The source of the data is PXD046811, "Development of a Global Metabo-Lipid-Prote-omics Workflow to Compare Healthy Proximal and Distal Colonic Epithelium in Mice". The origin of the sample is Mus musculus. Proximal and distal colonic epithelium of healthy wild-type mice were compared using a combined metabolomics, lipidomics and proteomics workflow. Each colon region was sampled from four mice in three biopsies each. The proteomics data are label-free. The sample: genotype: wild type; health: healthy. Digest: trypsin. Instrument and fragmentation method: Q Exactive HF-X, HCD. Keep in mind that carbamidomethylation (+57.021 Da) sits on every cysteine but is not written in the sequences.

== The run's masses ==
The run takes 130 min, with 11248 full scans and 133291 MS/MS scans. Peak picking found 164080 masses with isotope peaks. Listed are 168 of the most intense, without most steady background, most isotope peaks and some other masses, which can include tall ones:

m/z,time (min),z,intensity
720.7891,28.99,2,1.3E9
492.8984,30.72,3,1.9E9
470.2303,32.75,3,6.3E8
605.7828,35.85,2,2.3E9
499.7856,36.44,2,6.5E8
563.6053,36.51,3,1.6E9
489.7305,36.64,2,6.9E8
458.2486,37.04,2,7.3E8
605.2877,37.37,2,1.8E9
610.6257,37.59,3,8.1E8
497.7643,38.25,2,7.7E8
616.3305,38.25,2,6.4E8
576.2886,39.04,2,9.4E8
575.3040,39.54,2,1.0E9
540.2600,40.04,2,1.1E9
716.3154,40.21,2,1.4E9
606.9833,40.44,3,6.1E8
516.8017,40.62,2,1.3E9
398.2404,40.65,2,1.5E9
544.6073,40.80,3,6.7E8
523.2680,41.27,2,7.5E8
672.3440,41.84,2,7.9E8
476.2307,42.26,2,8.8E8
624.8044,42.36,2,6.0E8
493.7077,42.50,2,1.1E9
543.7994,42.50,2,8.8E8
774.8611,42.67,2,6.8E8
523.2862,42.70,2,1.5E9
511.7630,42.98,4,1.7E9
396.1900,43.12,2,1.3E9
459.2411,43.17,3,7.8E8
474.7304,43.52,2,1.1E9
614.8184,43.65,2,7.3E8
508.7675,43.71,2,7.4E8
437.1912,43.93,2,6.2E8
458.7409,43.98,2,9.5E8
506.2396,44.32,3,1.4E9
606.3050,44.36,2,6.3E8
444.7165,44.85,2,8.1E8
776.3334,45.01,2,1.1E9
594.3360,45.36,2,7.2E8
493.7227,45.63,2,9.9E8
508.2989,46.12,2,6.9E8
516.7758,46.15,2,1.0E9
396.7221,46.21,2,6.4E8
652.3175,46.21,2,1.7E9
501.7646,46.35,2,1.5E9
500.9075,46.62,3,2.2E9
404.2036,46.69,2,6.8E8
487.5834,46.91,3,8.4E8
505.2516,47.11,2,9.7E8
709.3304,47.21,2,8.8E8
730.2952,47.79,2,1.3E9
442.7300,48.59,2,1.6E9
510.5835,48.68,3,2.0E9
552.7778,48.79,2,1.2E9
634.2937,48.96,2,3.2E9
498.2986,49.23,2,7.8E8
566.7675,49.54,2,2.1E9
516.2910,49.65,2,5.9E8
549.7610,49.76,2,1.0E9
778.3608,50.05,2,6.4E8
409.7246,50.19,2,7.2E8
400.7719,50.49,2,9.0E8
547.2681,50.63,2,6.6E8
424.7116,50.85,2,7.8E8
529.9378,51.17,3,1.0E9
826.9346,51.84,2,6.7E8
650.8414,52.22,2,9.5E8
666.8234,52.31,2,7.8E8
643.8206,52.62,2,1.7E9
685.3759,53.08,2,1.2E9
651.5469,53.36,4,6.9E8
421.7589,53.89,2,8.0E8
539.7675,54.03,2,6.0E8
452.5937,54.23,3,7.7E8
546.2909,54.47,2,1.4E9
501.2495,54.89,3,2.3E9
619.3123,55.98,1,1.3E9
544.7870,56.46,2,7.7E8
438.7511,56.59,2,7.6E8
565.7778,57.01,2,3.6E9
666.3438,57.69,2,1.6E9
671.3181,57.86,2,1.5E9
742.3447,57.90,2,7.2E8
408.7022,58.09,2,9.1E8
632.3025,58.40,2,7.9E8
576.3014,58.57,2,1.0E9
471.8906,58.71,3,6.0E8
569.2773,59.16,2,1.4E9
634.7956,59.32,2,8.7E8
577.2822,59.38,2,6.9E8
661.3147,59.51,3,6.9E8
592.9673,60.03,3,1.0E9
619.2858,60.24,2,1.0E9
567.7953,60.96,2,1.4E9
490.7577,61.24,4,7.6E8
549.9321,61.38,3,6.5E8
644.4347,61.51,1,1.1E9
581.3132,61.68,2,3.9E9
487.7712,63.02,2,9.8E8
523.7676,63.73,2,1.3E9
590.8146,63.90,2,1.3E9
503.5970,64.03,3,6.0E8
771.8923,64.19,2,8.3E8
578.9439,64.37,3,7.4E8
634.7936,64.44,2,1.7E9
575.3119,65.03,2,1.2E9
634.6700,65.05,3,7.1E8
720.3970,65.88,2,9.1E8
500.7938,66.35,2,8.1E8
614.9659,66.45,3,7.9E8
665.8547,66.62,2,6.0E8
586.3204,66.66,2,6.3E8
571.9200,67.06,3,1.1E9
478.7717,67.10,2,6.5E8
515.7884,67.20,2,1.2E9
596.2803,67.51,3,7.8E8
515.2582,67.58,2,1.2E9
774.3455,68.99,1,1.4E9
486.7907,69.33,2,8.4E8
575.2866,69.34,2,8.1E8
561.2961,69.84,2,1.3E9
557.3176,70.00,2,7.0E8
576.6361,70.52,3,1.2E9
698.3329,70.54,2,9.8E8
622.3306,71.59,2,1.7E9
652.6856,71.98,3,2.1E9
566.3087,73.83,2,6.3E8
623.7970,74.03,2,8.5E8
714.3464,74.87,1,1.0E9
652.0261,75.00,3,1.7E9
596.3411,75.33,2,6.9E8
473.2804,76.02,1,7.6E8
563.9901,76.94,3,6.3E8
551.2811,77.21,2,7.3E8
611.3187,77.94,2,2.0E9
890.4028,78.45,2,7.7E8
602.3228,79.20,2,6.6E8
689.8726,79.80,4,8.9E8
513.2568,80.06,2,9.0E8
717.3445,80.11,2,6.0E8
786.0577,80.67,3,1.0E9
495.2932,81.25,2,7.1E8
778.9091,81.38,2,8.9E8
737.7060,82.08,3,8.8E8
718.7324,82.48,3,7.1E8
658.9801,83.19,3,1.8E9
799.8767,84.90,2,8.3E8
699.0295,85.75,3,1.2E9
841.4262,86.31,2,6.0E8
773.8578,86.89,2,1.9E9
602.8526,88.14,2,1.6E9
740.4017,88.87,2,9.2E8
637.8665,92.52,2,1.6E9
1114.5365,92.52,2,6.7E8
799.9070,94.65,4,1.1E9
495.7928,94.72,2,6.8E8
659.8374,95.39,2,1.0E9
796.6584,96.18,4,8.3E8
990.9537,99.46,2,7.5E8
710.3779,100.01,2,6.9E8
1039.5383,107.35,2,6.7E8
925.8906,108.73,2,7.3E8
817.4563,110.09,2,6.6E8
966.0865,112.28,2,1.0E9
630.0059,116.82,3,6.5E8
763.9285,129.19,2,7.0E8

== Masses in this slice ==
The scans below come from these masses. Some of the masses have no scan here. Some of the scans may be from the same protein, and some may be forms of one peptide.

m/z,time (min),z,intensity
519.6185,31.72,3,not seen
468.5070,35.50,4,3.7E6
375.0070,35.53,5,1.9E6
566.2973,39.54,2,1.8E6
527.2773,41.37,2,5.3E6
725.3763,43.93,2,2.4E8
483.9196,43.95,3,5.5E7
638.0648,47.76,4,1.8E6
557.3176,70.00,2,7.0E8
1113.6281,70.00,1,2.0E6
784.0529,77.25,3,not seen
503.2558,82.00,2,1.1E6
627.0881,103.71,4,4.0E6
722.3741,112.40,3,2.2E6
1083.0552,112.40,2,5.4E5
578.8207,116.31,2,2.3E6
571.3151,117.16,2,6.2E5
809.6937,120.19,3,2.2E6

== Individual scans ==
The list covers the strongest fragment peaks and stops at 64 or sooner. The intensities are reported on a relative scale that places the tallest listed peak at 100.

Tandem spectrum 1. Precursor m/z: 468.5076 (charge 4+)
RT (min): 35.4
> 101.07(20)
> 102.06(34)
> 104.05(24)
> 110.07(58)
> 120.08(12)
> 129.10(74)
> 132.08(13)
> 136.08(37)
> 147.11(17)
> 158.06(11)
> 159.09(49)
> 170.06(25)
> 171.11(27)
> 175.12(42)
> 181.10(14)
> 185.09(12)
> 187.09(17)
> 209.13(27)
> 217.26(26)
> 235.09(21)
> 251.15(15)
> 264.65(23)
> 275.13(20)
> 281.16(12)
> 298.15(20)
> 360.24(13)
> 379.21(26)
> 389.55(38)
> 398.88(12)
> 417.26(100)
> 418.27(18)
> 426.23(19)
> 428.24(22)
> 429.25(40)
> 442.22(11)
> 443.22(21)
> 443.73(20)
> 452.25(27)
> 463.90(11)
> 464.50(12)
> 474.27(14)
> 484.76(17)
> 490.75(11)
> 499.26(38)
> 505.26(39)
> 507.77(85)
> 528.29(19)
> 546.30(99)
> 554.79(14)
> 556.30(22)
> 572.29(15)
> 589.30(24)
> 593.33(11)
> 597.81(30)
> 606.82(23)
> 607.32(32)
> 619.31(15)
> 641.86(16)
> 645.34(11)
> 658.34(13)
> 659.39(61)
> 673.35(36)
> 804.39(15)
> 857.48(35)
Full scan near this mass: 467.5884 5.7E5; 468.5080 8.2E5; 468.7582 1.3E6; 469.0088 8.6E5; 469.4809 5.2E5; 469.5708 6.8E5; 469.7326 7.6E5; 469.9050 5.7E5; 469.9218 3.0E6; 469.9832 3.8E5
Fragment assignments: imm(Q) at 101.07, imm(E) at 102.06, imm(H) at 110.07, imm(W) at 159.09, y_1 at 175.12, PS internal at 185.09, y_4^2+ at 209.13, y_5-H2O^2+ at 264.65, HH internal at 275.13, b_2-NH3 at 298.15, y_3 at 360.24, y_4 at 417.26, PSIQ internal at 426.23, y_12^3+ at 428.24, y_8^2+ at 429.25, b_7^2+ at 443.73, y_9-NH3^2+ at 484.76, b_8-NH3^2+ at 499.26, b_8^2+ at 507.77, y_5-H2O at 528.29, y_5 at 546.30, b_9^2+ at 556.30, b_4 at 589.30, y_11^2+ at 593.33, b_10-H2O^2+ at 597.81, b_10^2+ at 606.82, b_10^2+ M+1 at 607.32, y_12^2+ at 641.86, y_6 at 659.39, y_8 at 857.48
Likeliest peptide: WKHHPSIQPTLEGGKR
Assignment confidence: 0.99

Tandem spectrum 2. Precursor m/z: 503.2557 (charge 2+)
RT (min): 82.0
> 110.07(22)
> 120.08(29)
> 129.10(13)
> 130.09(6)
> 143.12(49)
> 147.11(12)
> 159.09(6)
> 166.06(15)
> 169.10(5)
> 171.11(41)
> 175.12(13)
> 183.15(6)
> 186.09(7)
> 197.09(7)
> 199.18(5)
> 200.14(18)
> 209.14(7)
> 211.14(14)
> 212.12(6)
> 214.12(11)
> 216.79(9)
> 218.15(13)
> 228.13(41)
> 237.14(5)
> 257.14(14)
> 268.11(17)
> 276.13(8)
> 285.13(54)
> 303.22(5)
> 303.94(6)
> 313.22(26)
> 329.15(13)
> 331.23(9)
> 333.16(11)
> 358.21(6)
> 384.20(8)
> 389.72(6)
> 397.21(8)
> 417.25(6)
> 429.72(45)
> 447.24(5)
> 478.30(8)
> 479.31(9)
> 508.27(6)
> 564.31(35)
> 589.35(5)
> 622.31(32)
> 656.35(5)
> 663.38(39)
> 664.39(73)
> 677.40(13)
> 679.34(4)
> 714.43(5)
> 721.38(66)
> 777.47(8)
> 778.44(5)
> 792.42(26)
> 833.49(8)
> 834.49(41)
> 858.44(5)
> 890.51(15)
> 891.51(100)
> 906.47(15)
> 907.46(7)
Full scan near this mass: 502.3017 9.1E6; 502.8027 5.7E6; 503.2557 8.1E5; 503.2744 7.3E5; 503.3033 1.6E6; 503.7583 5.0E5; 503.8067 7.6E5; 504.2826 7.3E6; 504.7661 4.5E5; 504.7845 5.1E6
Fragment assignments: imm(H) at 110.07, imm(F) at 120.08, imm(W) at 159.09, y_1 at 175.12, a_2 at 257.14, b_2 at 285.13, b_3 at 384.20, y_6^2+ at 429.72, y_3 at 508.27, y_4 at 622.31, y_5 at 721.38, y_6 at 858.44
Likeliest peptide: FHVNWFR
Assignment confidence: 0.98

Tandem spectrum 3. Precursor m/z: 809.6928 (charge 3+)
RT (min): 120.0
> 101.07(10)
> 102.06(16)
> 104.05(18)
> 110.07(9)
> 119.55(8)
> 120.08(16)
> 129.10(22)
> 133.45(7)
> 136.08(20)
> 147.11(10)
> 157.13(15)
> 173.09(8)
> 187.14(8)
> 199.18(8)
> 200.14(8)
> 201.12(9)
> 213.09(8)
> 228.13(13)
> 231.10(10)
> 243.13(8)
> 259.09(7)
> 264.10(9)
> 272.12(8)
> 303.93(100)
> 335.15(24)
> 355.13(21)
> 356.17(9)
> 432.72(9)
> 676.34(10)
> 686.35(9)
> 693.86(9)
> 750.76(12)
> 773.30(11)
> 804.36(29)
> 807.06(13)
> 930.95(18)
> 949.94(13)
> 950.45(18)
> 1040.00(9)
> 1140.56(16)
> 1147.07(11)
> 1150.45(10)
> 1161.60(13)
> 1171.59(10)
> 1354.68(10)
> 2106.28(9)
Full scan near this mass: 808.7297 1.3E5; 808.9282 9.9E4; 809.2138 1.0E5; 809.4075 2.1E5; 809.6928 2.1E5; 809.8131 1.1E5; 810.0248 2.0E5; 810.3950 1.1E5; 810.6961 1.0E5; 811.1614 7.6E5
Fragment assignments: none
Likeliest peptide: no peptide assigned

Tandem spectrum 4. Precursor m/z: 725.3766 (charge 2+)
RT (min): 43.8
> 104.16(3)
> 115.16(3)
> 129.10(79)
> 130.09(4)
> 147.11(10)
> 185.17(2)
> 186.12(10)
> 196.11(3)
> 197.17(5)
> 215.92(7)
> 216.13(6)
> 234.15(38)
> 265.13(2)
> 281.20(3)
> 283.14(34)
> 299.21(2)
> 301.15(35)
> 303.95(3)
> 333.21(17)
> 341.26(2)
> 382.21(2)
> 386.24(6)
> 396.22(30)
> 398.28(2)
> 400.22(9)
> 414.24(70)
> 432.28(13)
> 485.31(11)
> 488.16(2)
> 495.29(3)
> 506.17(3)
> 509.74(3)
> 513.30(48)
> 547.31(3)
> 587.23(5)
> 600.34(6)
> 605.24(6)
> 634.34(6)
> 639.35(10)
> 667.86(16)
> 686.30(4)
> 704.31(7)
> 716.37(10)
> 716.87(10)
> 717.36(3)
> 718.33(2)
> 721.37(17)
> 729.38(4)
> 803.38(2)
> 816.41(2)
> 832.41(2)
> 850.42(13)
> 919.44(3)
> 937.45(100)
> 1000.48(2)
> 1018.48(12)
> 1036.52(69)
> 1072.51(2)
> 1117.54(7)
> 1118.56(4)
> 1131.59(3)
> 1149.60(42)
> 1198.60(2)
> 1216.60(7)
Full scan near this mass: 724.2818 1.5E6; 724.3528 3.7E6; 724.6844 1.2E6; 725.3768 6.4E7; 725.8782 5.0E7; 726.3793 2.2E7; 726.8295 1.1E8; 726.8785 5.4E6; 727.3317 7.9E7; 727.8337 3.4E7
Fragment assignments: y_1-H2O at 129.10, y_1-NH3 at 130.09, y_1 at 147.11, GK internal at 186.12, y_2-H2O at 216.13, y_2 at 234.15, b_3-H2O at 283.14, GKL internal at 299.21, b_3 at 301.15, y_3 at 333.21, KLV internal at 341.26, a_4 at 386.24, b_4-H2O at 396.22, GKLV internal at 398.28, b_4 at 414.24, y_4 at 432.28, a_5 at 485.31, b_5-H2O at 495.29, b_10^2+ at 509.74, b_5 at 513.30, y_5 at 547.31, b_6 at 600.34, y_6 at 634.34, y_12^2+ at 639.35, y_13^2+ at 667.86, precursor-H2O^2+ at 716.37, precursor-NH3^2+ at 716.87, y_7 at 721.37, b_7 at 729.38, b_8 at 816.41, y_8-H2O at 832.41, y_8 at 850.42, y_9-H2O at 919.44, y_9 at 937.45, b_10 at 1018.48, y_10 at 1036.52, b_11 at 1117.54, y_11-H2O at 1131.59, y_11 at 1149.60, b_12-H2O at 1198.60, b_12 at 1216.60
Likeliest peptide: DGKLVSESSDVVSK
Assignment confidence: 0.99

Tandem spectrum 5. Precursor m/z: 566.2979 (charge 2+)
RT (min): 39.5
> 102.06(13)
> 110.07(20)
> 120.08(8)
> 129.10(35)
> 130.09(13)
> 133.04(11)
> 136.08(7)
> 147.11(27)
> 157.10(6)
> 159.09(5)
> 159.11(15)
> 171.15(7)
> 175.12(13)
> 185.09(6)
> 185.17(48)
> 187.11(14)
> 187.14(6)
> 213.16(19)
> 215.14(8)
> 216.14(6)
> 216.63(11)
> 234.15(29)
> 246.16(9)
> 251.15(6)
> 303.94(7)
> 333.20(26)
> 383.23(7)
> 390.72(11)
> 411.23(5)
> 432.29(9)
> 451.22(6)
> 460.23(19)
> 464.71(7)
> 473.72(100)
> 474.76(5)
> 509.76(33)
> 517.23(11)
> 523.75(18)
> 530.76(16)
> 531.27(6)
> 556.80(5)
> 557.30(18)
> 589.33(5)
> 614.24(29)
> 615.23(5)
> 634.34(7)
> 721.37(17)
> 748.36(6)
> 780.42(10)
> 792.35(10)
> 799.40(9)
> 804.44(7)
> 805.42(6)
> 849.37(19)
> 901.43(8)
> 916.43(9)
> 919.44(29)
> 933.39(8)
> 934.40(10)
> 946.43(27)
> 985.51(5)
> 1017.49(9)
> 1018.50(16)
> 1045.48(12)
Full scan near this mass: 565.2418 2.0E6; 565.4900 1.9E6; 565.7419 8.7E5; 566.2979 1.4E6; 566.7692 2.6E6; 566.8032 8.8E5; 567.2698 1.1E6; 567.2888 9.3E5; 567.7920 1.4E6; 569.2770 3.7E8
Fragment assignments: imm(E) at 102.06, y_1-H2O at 129.10, y_1-NH3 at 130.09, y_1 at 147.11, a_2 at 185.17, b_2 at 213.16, y_2-H2O at 216.14, y_2 at 234.15, a_4 at 383.23, b_4 at 411.23, y_4 at 432.29, y_9-H2O^2+ at 451.22, y_9^2+ at 460.23, y_10^2+ at 509.76, precursor-H2O^2+ at 557.30, y_6 at 634.34, y_7 at 721.37, y_9-H2O at 901.43, y_9 at 919.44, y_10 at 1018.50
Likeliest peptide: LVS[Dehydrated]ESSDVVSK
Assignment confidence: 0.45
Alternative assignments: LVSE[Dehydrated]SSDVVSK (0.40)

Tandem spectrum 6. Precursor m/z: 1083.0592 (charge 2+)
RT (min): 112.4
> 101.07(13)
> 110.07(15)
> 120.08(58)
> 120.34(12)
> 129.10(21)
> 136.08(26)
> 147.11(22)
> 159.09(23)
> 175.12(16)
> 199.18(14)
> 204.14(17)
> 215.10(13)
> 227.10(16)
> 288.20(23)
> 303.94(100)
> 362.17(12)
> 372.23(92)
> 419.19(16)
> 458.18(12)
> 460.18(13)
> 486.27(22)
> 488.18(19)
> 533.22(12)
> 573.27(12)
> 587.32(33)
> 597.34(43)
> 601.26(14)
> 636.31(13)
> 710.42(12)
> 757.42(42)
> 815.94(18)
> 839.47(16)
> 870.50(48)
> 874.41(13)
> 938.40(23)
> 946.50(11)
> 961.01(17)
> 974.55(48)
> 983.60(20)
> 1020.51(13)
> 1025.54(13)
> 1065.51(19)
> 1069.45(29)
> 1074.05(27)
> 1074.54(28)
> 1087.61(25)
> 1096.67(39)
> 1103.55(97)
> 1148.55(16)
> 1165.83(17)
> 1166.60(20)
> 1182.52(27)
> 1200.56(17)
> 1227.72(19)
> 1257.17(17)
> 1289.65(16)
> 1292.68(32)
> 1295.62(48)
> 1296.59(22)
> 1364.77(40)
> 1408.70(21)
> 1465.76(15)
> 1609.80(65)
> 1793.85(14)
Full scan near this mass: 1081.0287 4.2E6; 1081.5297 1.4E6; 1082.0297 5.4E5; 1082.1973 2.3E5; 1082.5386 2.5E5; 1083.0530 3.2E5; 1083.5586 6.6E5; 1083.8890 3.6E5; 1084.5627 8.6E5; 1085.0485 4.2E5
Fragment assignments: imm(H) at 110.07, y_1-H2O at 129.10, y_1 at 147.11, imm(W) at 159.09, y_2 at 204.14, y_4 at 372.23, a_4 at 460.18, y_5 at 486.27, b_4 at 488.18, a_5 at 573.27, y_6 at 587.32, b_5 at 601.26, y_8 at 757.42, y_16^2+ at 839.47, y_9 at 870.50, b_8 at 938.40, y_18^2+ at 961.01, y_10 at 983.60, y_19^2+ at 1025.54, b_9 at 1069.45, precursor-H2O^2+ at 1074.05, precursor-NH3^2+ at 1074.54, y_11 at 1096.67, b_10 at 1182.52, y_12 at 1227.72, b_11 at 1295.62, y_13 at 1364.77, b_12 at 1408.70, b_16 at 1793.85
Likeliest peptide: DEGWLAEHMLILGITNPAGK
Assignment confidence: 0.99

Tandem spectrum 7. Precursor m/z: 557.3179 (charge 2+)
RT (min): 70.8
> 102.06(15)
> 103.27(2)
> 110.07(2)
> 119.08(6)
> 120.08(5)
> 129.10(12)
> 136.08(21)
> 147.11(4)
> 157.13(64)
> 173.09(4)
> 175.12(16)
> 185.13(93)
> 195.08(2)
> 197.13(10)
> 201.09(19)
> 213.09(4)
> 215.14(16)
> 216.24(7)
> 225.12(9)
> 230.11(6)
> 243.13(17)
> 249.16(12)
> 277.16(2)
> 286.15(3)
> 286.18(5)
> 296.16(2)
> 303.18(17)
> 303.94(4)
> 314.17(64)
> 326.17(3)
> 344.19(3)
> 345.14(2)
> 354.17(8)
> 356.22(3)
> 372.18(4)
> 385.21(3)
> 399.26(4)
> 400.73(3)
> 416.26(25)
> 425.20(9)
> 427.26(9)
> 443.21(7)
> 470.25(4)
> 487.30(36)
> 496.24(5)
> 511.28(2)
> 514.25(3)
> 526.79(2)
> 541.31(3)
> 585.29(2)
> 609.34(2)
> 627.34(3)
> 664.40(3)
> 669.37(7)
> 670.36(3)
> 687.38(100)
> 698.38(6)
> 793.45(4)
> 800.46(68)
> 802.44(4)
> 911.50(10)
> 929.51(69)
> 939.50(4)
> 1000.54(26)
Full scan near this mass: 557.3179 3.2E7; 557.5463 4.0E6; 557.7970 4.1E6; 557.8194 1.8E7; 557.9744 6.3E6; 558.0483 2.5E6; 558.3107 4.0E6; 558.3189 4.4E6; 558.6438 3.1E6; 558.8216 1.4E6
Fragment assignments: imm(E) at 102.06, a_2 at 157.13, AE-CO internal at 173.09, y_1 at 175.12, b_2 at 185.13, AE internal at 201.09, EL-CO internal at 215.14, EL-H2O internal at 225.12, EL internal at 243.13, y_2-NH3 at 286.15, b_3-H2O at 296.16, y_2 at 303.18, b_3 at 314.17, ELE-H2O internal at 354.17, ELE internal at 372.18, LEAA internal at 385.21, a_4 at 399.26, y_7^2+ at 400.73, y_3 at 416.26, b_4 at 427.26, AELE internal at 443.21, y_4 at 487.30, y_5-NH3 at 541.31, b_6 at 627.34, y_6-H2O at 669.37, y_6 at 687.38, b_8-H2O at 793.45, y_7 at 800.46, y_8-H2O at 911.50, y_8 at 929.51, y_9 at 1000.54
Likeliest peptide: LAELEAALQR
Assignment confidence: 0.99

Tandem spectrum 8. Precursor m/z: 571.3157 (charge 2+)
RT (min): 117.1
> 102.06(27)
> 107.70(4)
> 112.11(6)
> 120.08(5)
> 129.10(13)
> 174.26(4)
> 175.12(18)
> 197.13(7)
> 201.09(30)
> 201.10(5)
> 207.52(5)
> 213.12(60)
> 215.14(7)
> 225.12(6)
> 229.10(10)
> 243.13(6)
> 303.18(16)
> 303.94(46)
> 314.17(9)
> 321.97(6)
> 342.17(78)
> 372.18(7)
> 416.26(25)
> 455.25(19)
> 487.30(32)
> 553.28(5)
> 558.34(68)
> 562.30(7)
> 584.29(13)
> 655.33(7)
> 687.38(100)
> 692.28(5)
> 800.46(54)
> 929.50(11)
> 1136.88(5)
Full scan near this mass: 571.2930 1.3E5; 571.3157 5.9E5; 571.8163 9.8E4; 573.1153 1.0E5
Relative to scan 7, the neutral mass is about 28.00 Da heavier. Recurring here: scan 7's y_1, y_2, y_3, y_4, y_6, y_7 and y_8. Shifted by that mass: that scan's b_2 to 213.12, b_3 to 342.17, b_4 to 455.25, b_6 to 655.33.
Fragment assignments: imm(E) at 102.06, y_1 at 175.12, AE internal at 201.09, b_2 at 213.12, EL-CO internal at 215.14, EL-H2O internal at 225.12, EL internal at 243.13, y_2 at 303.18, a_3 at 314.17, b_3 at 342.17, ELE internal at 372.18, y_3 at 416.26, b_4 at 455.25, y_4 at 487.30, y_5 at 558.34, precursor-H2O^2+ at 562.30, b_5 at 584.29, b_6 at 655.33, y_6 at 687.38, y_7 at 800.46, y_8 at 929.50
Likeliest peptide: [Formyl]-LAELEAALQR
Assignment confidence: 0.90

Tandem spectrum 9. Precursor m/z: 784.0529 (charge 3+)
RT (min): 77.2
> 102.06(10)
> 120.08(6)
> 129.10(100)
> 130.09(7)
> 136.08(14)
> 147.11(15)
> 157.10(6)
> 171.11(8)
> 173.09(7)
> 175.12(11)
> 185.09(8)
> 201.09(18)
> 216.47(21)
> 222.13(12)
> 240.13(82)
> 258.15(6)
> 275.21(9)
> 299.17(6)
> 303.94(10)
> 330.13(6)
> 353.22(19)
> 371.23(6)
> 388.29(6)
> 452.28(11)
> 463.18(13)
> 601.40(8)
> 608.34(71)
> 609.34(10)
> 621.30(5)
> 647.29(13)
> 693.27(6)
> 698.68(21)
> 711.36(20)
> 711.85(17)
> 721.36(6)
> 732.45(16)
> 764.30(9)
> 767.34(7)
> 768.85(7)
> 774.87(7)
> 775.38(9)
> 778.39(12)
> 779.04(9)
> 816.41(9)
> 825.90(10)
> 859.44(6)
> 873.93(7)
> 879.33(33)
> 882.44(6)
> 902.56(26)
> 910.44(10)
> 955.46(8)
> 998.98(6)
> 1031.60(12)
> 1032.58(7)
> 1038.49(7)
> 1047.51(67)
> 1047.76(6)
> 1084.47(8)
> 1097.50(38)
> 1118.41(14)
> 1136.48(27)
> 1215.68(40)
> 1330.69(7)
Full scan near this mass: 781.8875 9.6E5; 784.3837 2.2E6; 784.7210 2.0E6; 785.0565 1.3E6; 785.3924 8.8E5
Fragment assignments: imm(E) at 102.06, imm(F) at 120.08, y_1-H2O at 129.10, y_1-NH3 at 130.09, y_1 at 147.11, a_2 at 173.09, b_2 at 201.09, y_2-H2O at 258.15, b_3 at 330.13, y_12^2+ at 711.36, y_13^2+ at 768.85, y_14-H2O^2+ at 816.41, y_16^2+ at 910.44
Likeliest peptide: AEEAEGILDPQDSEKLSFNEK via the M+1 peak
Assignment confidence: 0.45
Alternative assignments: AEEAEGILDPQDSEKLSFN[Deamidated]EK (0.25); TDLEIQYETLSEEM[Oxidation]TYLKK (0.05)

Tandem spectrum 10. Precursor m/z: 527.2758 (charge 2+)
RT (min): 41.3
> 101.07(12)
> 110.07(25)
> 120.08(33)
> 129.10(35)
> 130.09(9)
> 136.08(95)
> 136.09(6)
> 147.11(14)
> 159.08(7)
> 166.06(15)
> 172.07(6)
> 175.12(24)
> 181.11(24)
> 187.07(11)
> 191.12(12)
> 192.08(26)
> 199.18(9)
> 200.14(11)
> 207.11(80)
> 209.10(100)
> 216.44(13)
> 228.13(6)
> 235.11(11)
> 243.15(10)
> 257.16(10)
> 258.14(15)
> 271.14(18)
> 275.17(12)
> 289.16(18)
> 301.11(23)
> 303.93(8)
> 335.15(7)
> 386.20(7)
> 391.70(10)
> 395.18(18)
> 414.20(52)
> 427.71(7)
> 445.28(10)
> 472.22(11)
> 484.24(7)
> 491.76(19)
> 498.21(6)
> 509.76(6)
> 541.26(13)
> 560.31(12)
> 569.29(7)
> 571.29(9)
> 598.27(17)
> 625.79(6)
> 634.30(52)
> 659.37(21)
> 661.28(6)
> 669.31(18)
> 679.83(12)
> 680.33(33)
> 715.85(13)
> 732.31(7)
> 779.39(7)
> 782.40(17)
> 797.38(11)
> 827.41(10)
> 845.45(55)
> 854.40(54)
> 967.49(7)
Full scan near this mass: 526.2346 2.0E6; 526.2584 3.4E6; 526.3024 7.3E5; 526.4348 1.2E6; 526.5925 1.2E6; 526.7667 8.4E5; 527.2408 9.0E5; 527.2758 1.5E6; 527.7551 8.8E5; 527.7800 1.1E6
Fragment assignments: imm(Q) at 101.07, imm(H) at 110.07, y_1-H2O at 129.10, y_1-NH3 at 130.09, y_1 at 147.11, a_2 at 181.11, b_2 at 209.10, y_2-H2O at 257.16, y_2-NH3 at 258.14, y_2 at 275.17, b_3 at 395.18, y_4 at 445.28, WVDA internal at 472.22, y_8^2+ at 491.76, y_5 at 560.31, y_6 at 659.37, b_7 at 779.39, y_7 at 845.45
Likeliest peptide: AHWVDAVQK
Assignment confidence: 0.99

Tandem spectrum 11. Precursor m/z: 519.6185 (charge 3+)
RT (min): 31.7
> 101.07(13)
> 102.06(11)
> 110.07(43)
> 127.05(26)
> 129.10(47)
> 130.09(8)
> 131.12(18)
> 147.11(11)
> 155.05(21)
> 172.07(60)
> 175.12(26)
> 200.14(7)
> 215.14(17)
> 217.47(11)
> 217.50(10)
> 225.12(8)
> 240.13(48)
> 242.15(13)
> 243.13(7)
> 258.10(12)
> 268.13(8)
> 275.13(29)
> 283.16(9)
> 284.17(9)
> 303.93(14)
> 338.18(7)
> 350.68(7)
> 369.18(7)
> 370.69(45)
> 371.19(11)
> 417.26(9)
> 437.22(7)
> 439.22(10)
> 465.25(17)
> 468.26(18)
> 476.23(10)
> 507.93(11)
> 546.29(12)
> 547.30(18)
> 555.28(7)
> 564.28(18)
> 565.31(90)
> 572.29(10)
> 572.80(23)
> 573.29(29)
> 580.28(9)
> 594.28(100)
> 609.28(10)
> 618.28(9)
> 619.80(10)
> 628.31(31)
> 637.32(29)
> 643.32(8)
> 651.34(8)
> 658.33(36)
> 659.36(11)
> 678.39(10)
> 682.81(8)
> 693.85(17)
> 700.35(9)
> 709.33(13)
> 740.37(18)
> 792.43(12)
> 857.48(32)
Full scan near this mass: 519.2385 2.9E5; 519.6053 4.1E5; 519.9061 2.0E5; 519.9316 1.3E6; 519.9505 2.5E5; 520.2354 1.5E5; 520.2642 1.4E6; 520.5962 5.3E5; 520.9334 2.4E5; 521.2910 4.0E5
Compared with scan 1, this peptide measures about 314.17 Da lighter. Recurring here: that scan's y_1, y_4, y_5 and y_8. Moved by the same mass, divided by the ion's charge: that scan's b_4 to 275.13 (b_2 here), b_8^2+ to 350.68 (b_6^2+ here).
Fragment assignments: imm(Q) at 101.07, imm(E) at 102.06, imm(H) at 110.07, y_1 at 175.12, b_2 at 275.13, b_6^2+ at 350.68, y_4 at 417.26, y_5 at 546.29, b_5 at 572.29, b_6 at 700.35, y_8 at 857.48
Likeliest peptide: HHPSIQPTLEGGKR
Assignment confidence: 0.90

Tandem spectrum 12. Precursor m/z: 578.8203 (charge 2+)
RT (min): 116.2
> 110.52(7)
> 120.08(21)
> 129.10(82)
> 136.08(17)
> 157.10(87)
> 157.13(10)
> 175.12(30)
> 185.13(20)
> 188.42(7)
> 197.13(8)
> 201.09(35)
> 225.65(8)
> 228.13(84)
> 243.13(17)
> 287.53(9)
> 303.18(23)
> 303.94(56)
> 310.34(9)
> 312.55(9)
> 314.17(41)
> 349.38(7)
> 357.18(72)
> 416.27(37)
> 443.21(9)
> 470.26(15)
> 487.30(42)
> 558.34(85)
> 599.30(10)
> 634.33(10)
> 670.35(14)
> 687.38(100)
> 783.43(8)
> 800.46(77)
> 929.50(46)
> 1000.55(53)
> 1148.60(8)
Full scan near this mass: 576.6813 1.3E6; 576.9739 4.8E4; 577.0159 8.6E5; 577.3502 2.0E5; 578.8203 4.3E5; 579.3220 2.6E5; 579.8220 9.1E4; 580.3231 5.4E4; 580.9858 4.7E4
Compared with scan 7, the neutral mass is about 43.00 Da heavier. The peaks in common include that scan's y_1, y_2, y_3, y_4, y_6, y_7, y_8 and y_9. Moved by the same mass: that scan's b_2 to 228.13, b_3 to 357.18, b_4 to 470.26, b_6 to 670.35.
Fragment assignments: a_1 at 129.10, b_1 at 157.10, AL-CO internal at 157.13, y_1 at 175.12, AL internal at 185.13, AE internal at 201.09, b_2 at 228.13, EL internal at 243.13, y_2 at 303.18, AEL internal at 314.17, b_3 at 357.18, y_3 at 416.27, b_4 at 470.26, y_4 at 487.30, y_5 at 558.34, b_5 at 599.30, b_6 at 670.35, y_6 at 687.38, y_7 at 800.46, y_8 at 929.50, y_9 at 1000.55
Likeliest peptide: [Carbamyl]-LAELEAALQR
Assignment confidence: 0.90

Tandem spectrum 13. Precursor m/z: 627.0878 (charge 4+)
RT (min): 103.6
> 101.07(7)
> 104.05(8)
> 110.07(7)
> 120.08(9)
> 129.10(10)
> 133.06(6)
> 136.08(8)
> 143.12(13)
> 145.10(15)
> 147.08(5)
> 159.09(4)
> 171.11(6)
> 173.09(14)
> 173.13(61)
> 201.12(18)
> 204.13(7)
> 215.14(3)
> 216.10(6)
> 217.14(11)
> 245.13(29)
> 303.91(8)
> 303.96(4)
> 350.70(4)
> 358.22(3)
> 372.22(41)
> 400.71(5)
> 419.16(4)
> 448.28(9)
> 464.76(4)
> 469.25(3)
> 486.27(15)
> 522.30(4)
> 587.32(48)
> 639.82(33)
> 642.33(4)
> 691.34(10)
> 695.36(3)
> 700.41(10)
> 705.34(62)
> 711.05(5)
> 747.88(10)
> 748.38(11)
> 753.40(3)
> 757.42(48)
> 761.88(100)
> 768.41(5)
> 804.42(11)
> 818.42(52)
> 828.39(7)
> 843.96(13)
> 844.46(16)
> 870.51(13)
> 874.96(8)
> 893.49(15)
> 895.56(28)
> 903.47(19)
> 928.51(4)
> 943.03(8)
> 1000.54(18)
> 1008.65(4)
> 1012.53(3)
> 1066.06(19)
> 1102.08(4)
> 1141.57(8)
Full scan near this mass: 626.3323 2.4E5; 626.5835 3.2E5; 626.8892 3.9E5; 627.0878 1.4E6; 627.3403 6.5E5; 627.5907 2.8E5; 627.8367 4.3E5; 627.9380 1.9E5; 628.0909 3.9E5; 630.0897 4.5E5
Relative to scan 6, this peptide measures about 340.22 Da heavier. The peaks in common include that scan's y_2, y_4, y_5, y_6, y_8 and y_9. Moved by the same mass: that scan's b_4 to 828.39 (b_7 here).
Fragment assignments: imm(M) at 104.05, imm(H) at 110.07, y_1-H2O at 129.10, LG-CO internal at 143.12, imm(W) at 159.09, LG internal at 171.11, y_2 at 204.13, IT internal at 215.14, TN internal at 216.10, ML-CO internal at 217.14, ML internal at 245.13, y_7^2+ at 350.70, MLI internal at 358.22, y_4 at 372.22, y_5-NH3 at 469.25, y_5 at 486.27, y_6 at 587.32, b_11^2+ at 639.82, b_6 at 642.33, y_7 at 700.41, b_12^2+ at 705.34, y_8 at 757.42, b_13^2+ at 761.88, b_14^2+ at 818.42, b_7 at 828.39, y_9 at 870.51, b_15^2+ at 874.96, b_16^2+ at 903.47, b_9 at 1012.53, b_10 at 1141.57
Likeliest peptide: LARDEGWLAEHMLILGITNPAGK
Assignment confidence: 0.99

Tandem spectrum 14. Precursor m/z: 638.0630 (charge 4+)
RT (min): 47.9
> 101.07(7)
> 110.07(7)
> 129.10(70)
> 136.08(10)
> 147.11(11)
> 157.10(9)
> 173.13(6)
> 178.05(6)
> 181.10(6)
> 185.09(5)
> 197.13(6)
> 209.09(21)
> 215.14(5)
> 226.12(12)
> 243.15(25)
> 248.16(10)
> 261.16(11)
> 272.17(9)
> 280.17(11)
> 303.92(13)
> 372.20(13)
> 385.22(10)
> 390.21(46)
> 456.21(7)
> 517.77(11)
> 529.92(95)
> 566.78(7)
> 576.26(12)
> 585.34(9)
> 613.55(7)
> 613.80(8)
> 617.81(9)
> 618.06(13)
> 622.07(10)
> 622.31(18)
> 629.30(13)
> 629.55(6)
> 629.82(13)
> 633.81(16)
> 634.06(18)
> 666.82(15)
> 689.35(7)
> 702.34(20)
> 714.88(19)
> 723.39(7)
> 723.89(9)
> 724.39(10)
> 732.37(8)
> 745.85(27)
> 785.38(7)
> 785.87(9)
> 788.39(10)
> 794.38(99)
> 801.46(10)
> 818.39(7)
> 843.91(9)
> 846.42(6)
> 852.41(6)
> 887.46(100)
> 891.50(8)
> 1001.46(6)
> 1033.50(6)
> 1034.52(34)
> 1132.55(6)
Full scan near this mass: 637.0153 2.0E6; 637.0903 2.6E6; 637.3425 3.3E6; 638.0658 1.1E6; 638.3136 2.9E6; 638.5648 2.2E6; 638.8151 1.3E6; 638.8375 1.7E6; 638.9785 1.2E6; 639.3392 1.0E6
Fragment assignments: imm(Q) at 101.07, imm(H) at 110.07, y_1-H2O at 129.10, y_1 at 147.11, y_2 at 248.16, y_3 at 385.22, y_5 at 585.34, precursor-CH4SO^4+ at 622.07, precursor-CH4SO^4+ M+1 at 622.31, precursor-NH3^4+ at 633.81, precursor-NH3^4+ M+1 at 634.06, b_13^2+ at 714.88, y_6 at 732.37, b_14^2+ at 788.39, b_15-NH3^2+ at 843.91, y_7 at 846.42, b_15^2+ at 852.41
Likeliest peptide: KLLEGEESRLESGM[Oxidation]QNM[Oxidation]SIHTK
Assignment confidence: 0.90
Apparently also in the isolation window: EPVPSAAEGKEELADENK, 3+, precursor 638.31. Ions: y_2 at 261.16, y_5 at 576.26, y_6 at 689.35, y_7 at 818.39, y_10 at 1132.55

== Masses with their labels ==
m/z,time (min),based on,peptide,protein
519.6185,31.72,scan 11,HHPSIQPTLEGGKR,Etfdh
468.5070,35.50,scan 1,WKHHPSIQPTLEGGKR,Etfdh
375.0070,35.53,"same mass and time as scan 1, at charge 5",WKHHPSIQPTLEGGKR,Etfdh
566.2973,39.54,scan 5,LVS[Dehydrated]ESSDVVSK (site uncertain),Krt8 (or a close relative)
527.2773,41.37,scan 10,AHWVDAVQK,Bspry
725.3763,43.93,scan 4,DGKLVSESSDVVSK,Krt8 (or a close relative)
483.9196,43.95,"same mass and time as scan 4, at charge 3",DGKLVSESSDVVSK,Krt8 (or a close relative)
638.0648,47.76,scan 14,KLLEGEESRLESGM[Oxidation]QNM[Oxidation]SIHTK,Krt8 (or a close relative)
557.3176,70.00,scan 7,LAELEAALQR,Krt8 (or a close relative)
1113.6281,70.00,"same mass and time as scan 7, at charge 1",LAELEAALQR,Krt8 (or a close relative)
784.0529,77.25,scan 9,AEEAEGILDPQDSEKLSFNEK via the M+1 peak (only a guess),"Bspry, if the peptide is right"
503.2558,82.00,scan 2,FHVNWFR,Pck2 (or a close relative)
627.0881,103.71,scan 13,LARDEGWLAEHMLILGITNPAGK,Pck2
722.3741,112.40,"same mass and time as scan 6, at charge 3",DEGWLAEHMLILGITNPAGK,Pck2
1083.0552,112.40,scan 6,DEGWLAEHMLILGITNPAGK,Pck2
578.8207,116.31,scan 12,[Carbamyl]-LAELEAALQR,Krt8 (or a close relative)
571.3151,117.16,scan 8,[Formyl]-LAELEAALQR,Krt8 (or a close relative)
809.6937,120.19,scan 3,unknown,-

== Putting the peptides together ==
- Scans 1 and 11: 2 peptides of Electron transfer flavoprotein-ubiquinone oxidoreductase, mitochondrial (Etfdh, Q921G7). These scans cover residues 342-357 of its 616 residues.
- Scans 2, 6 and 13: 3 peptides of Phosphoenolpyruvate carboxykinase [GTP], mitochondrial (Pck2, Q8BH04). These scans cover residues 272-294 and 530-536 of its 640 residues. 1 of the peptides could also come from a close relative.
- Scans 4, 5, 7, 8, 12 and 14: 4 peptides of Keratin, type II cytoskeletal 8 (Krt8, P11679). These scans cover residues 359-368, 399-420 and 477-490 of its 490 residues.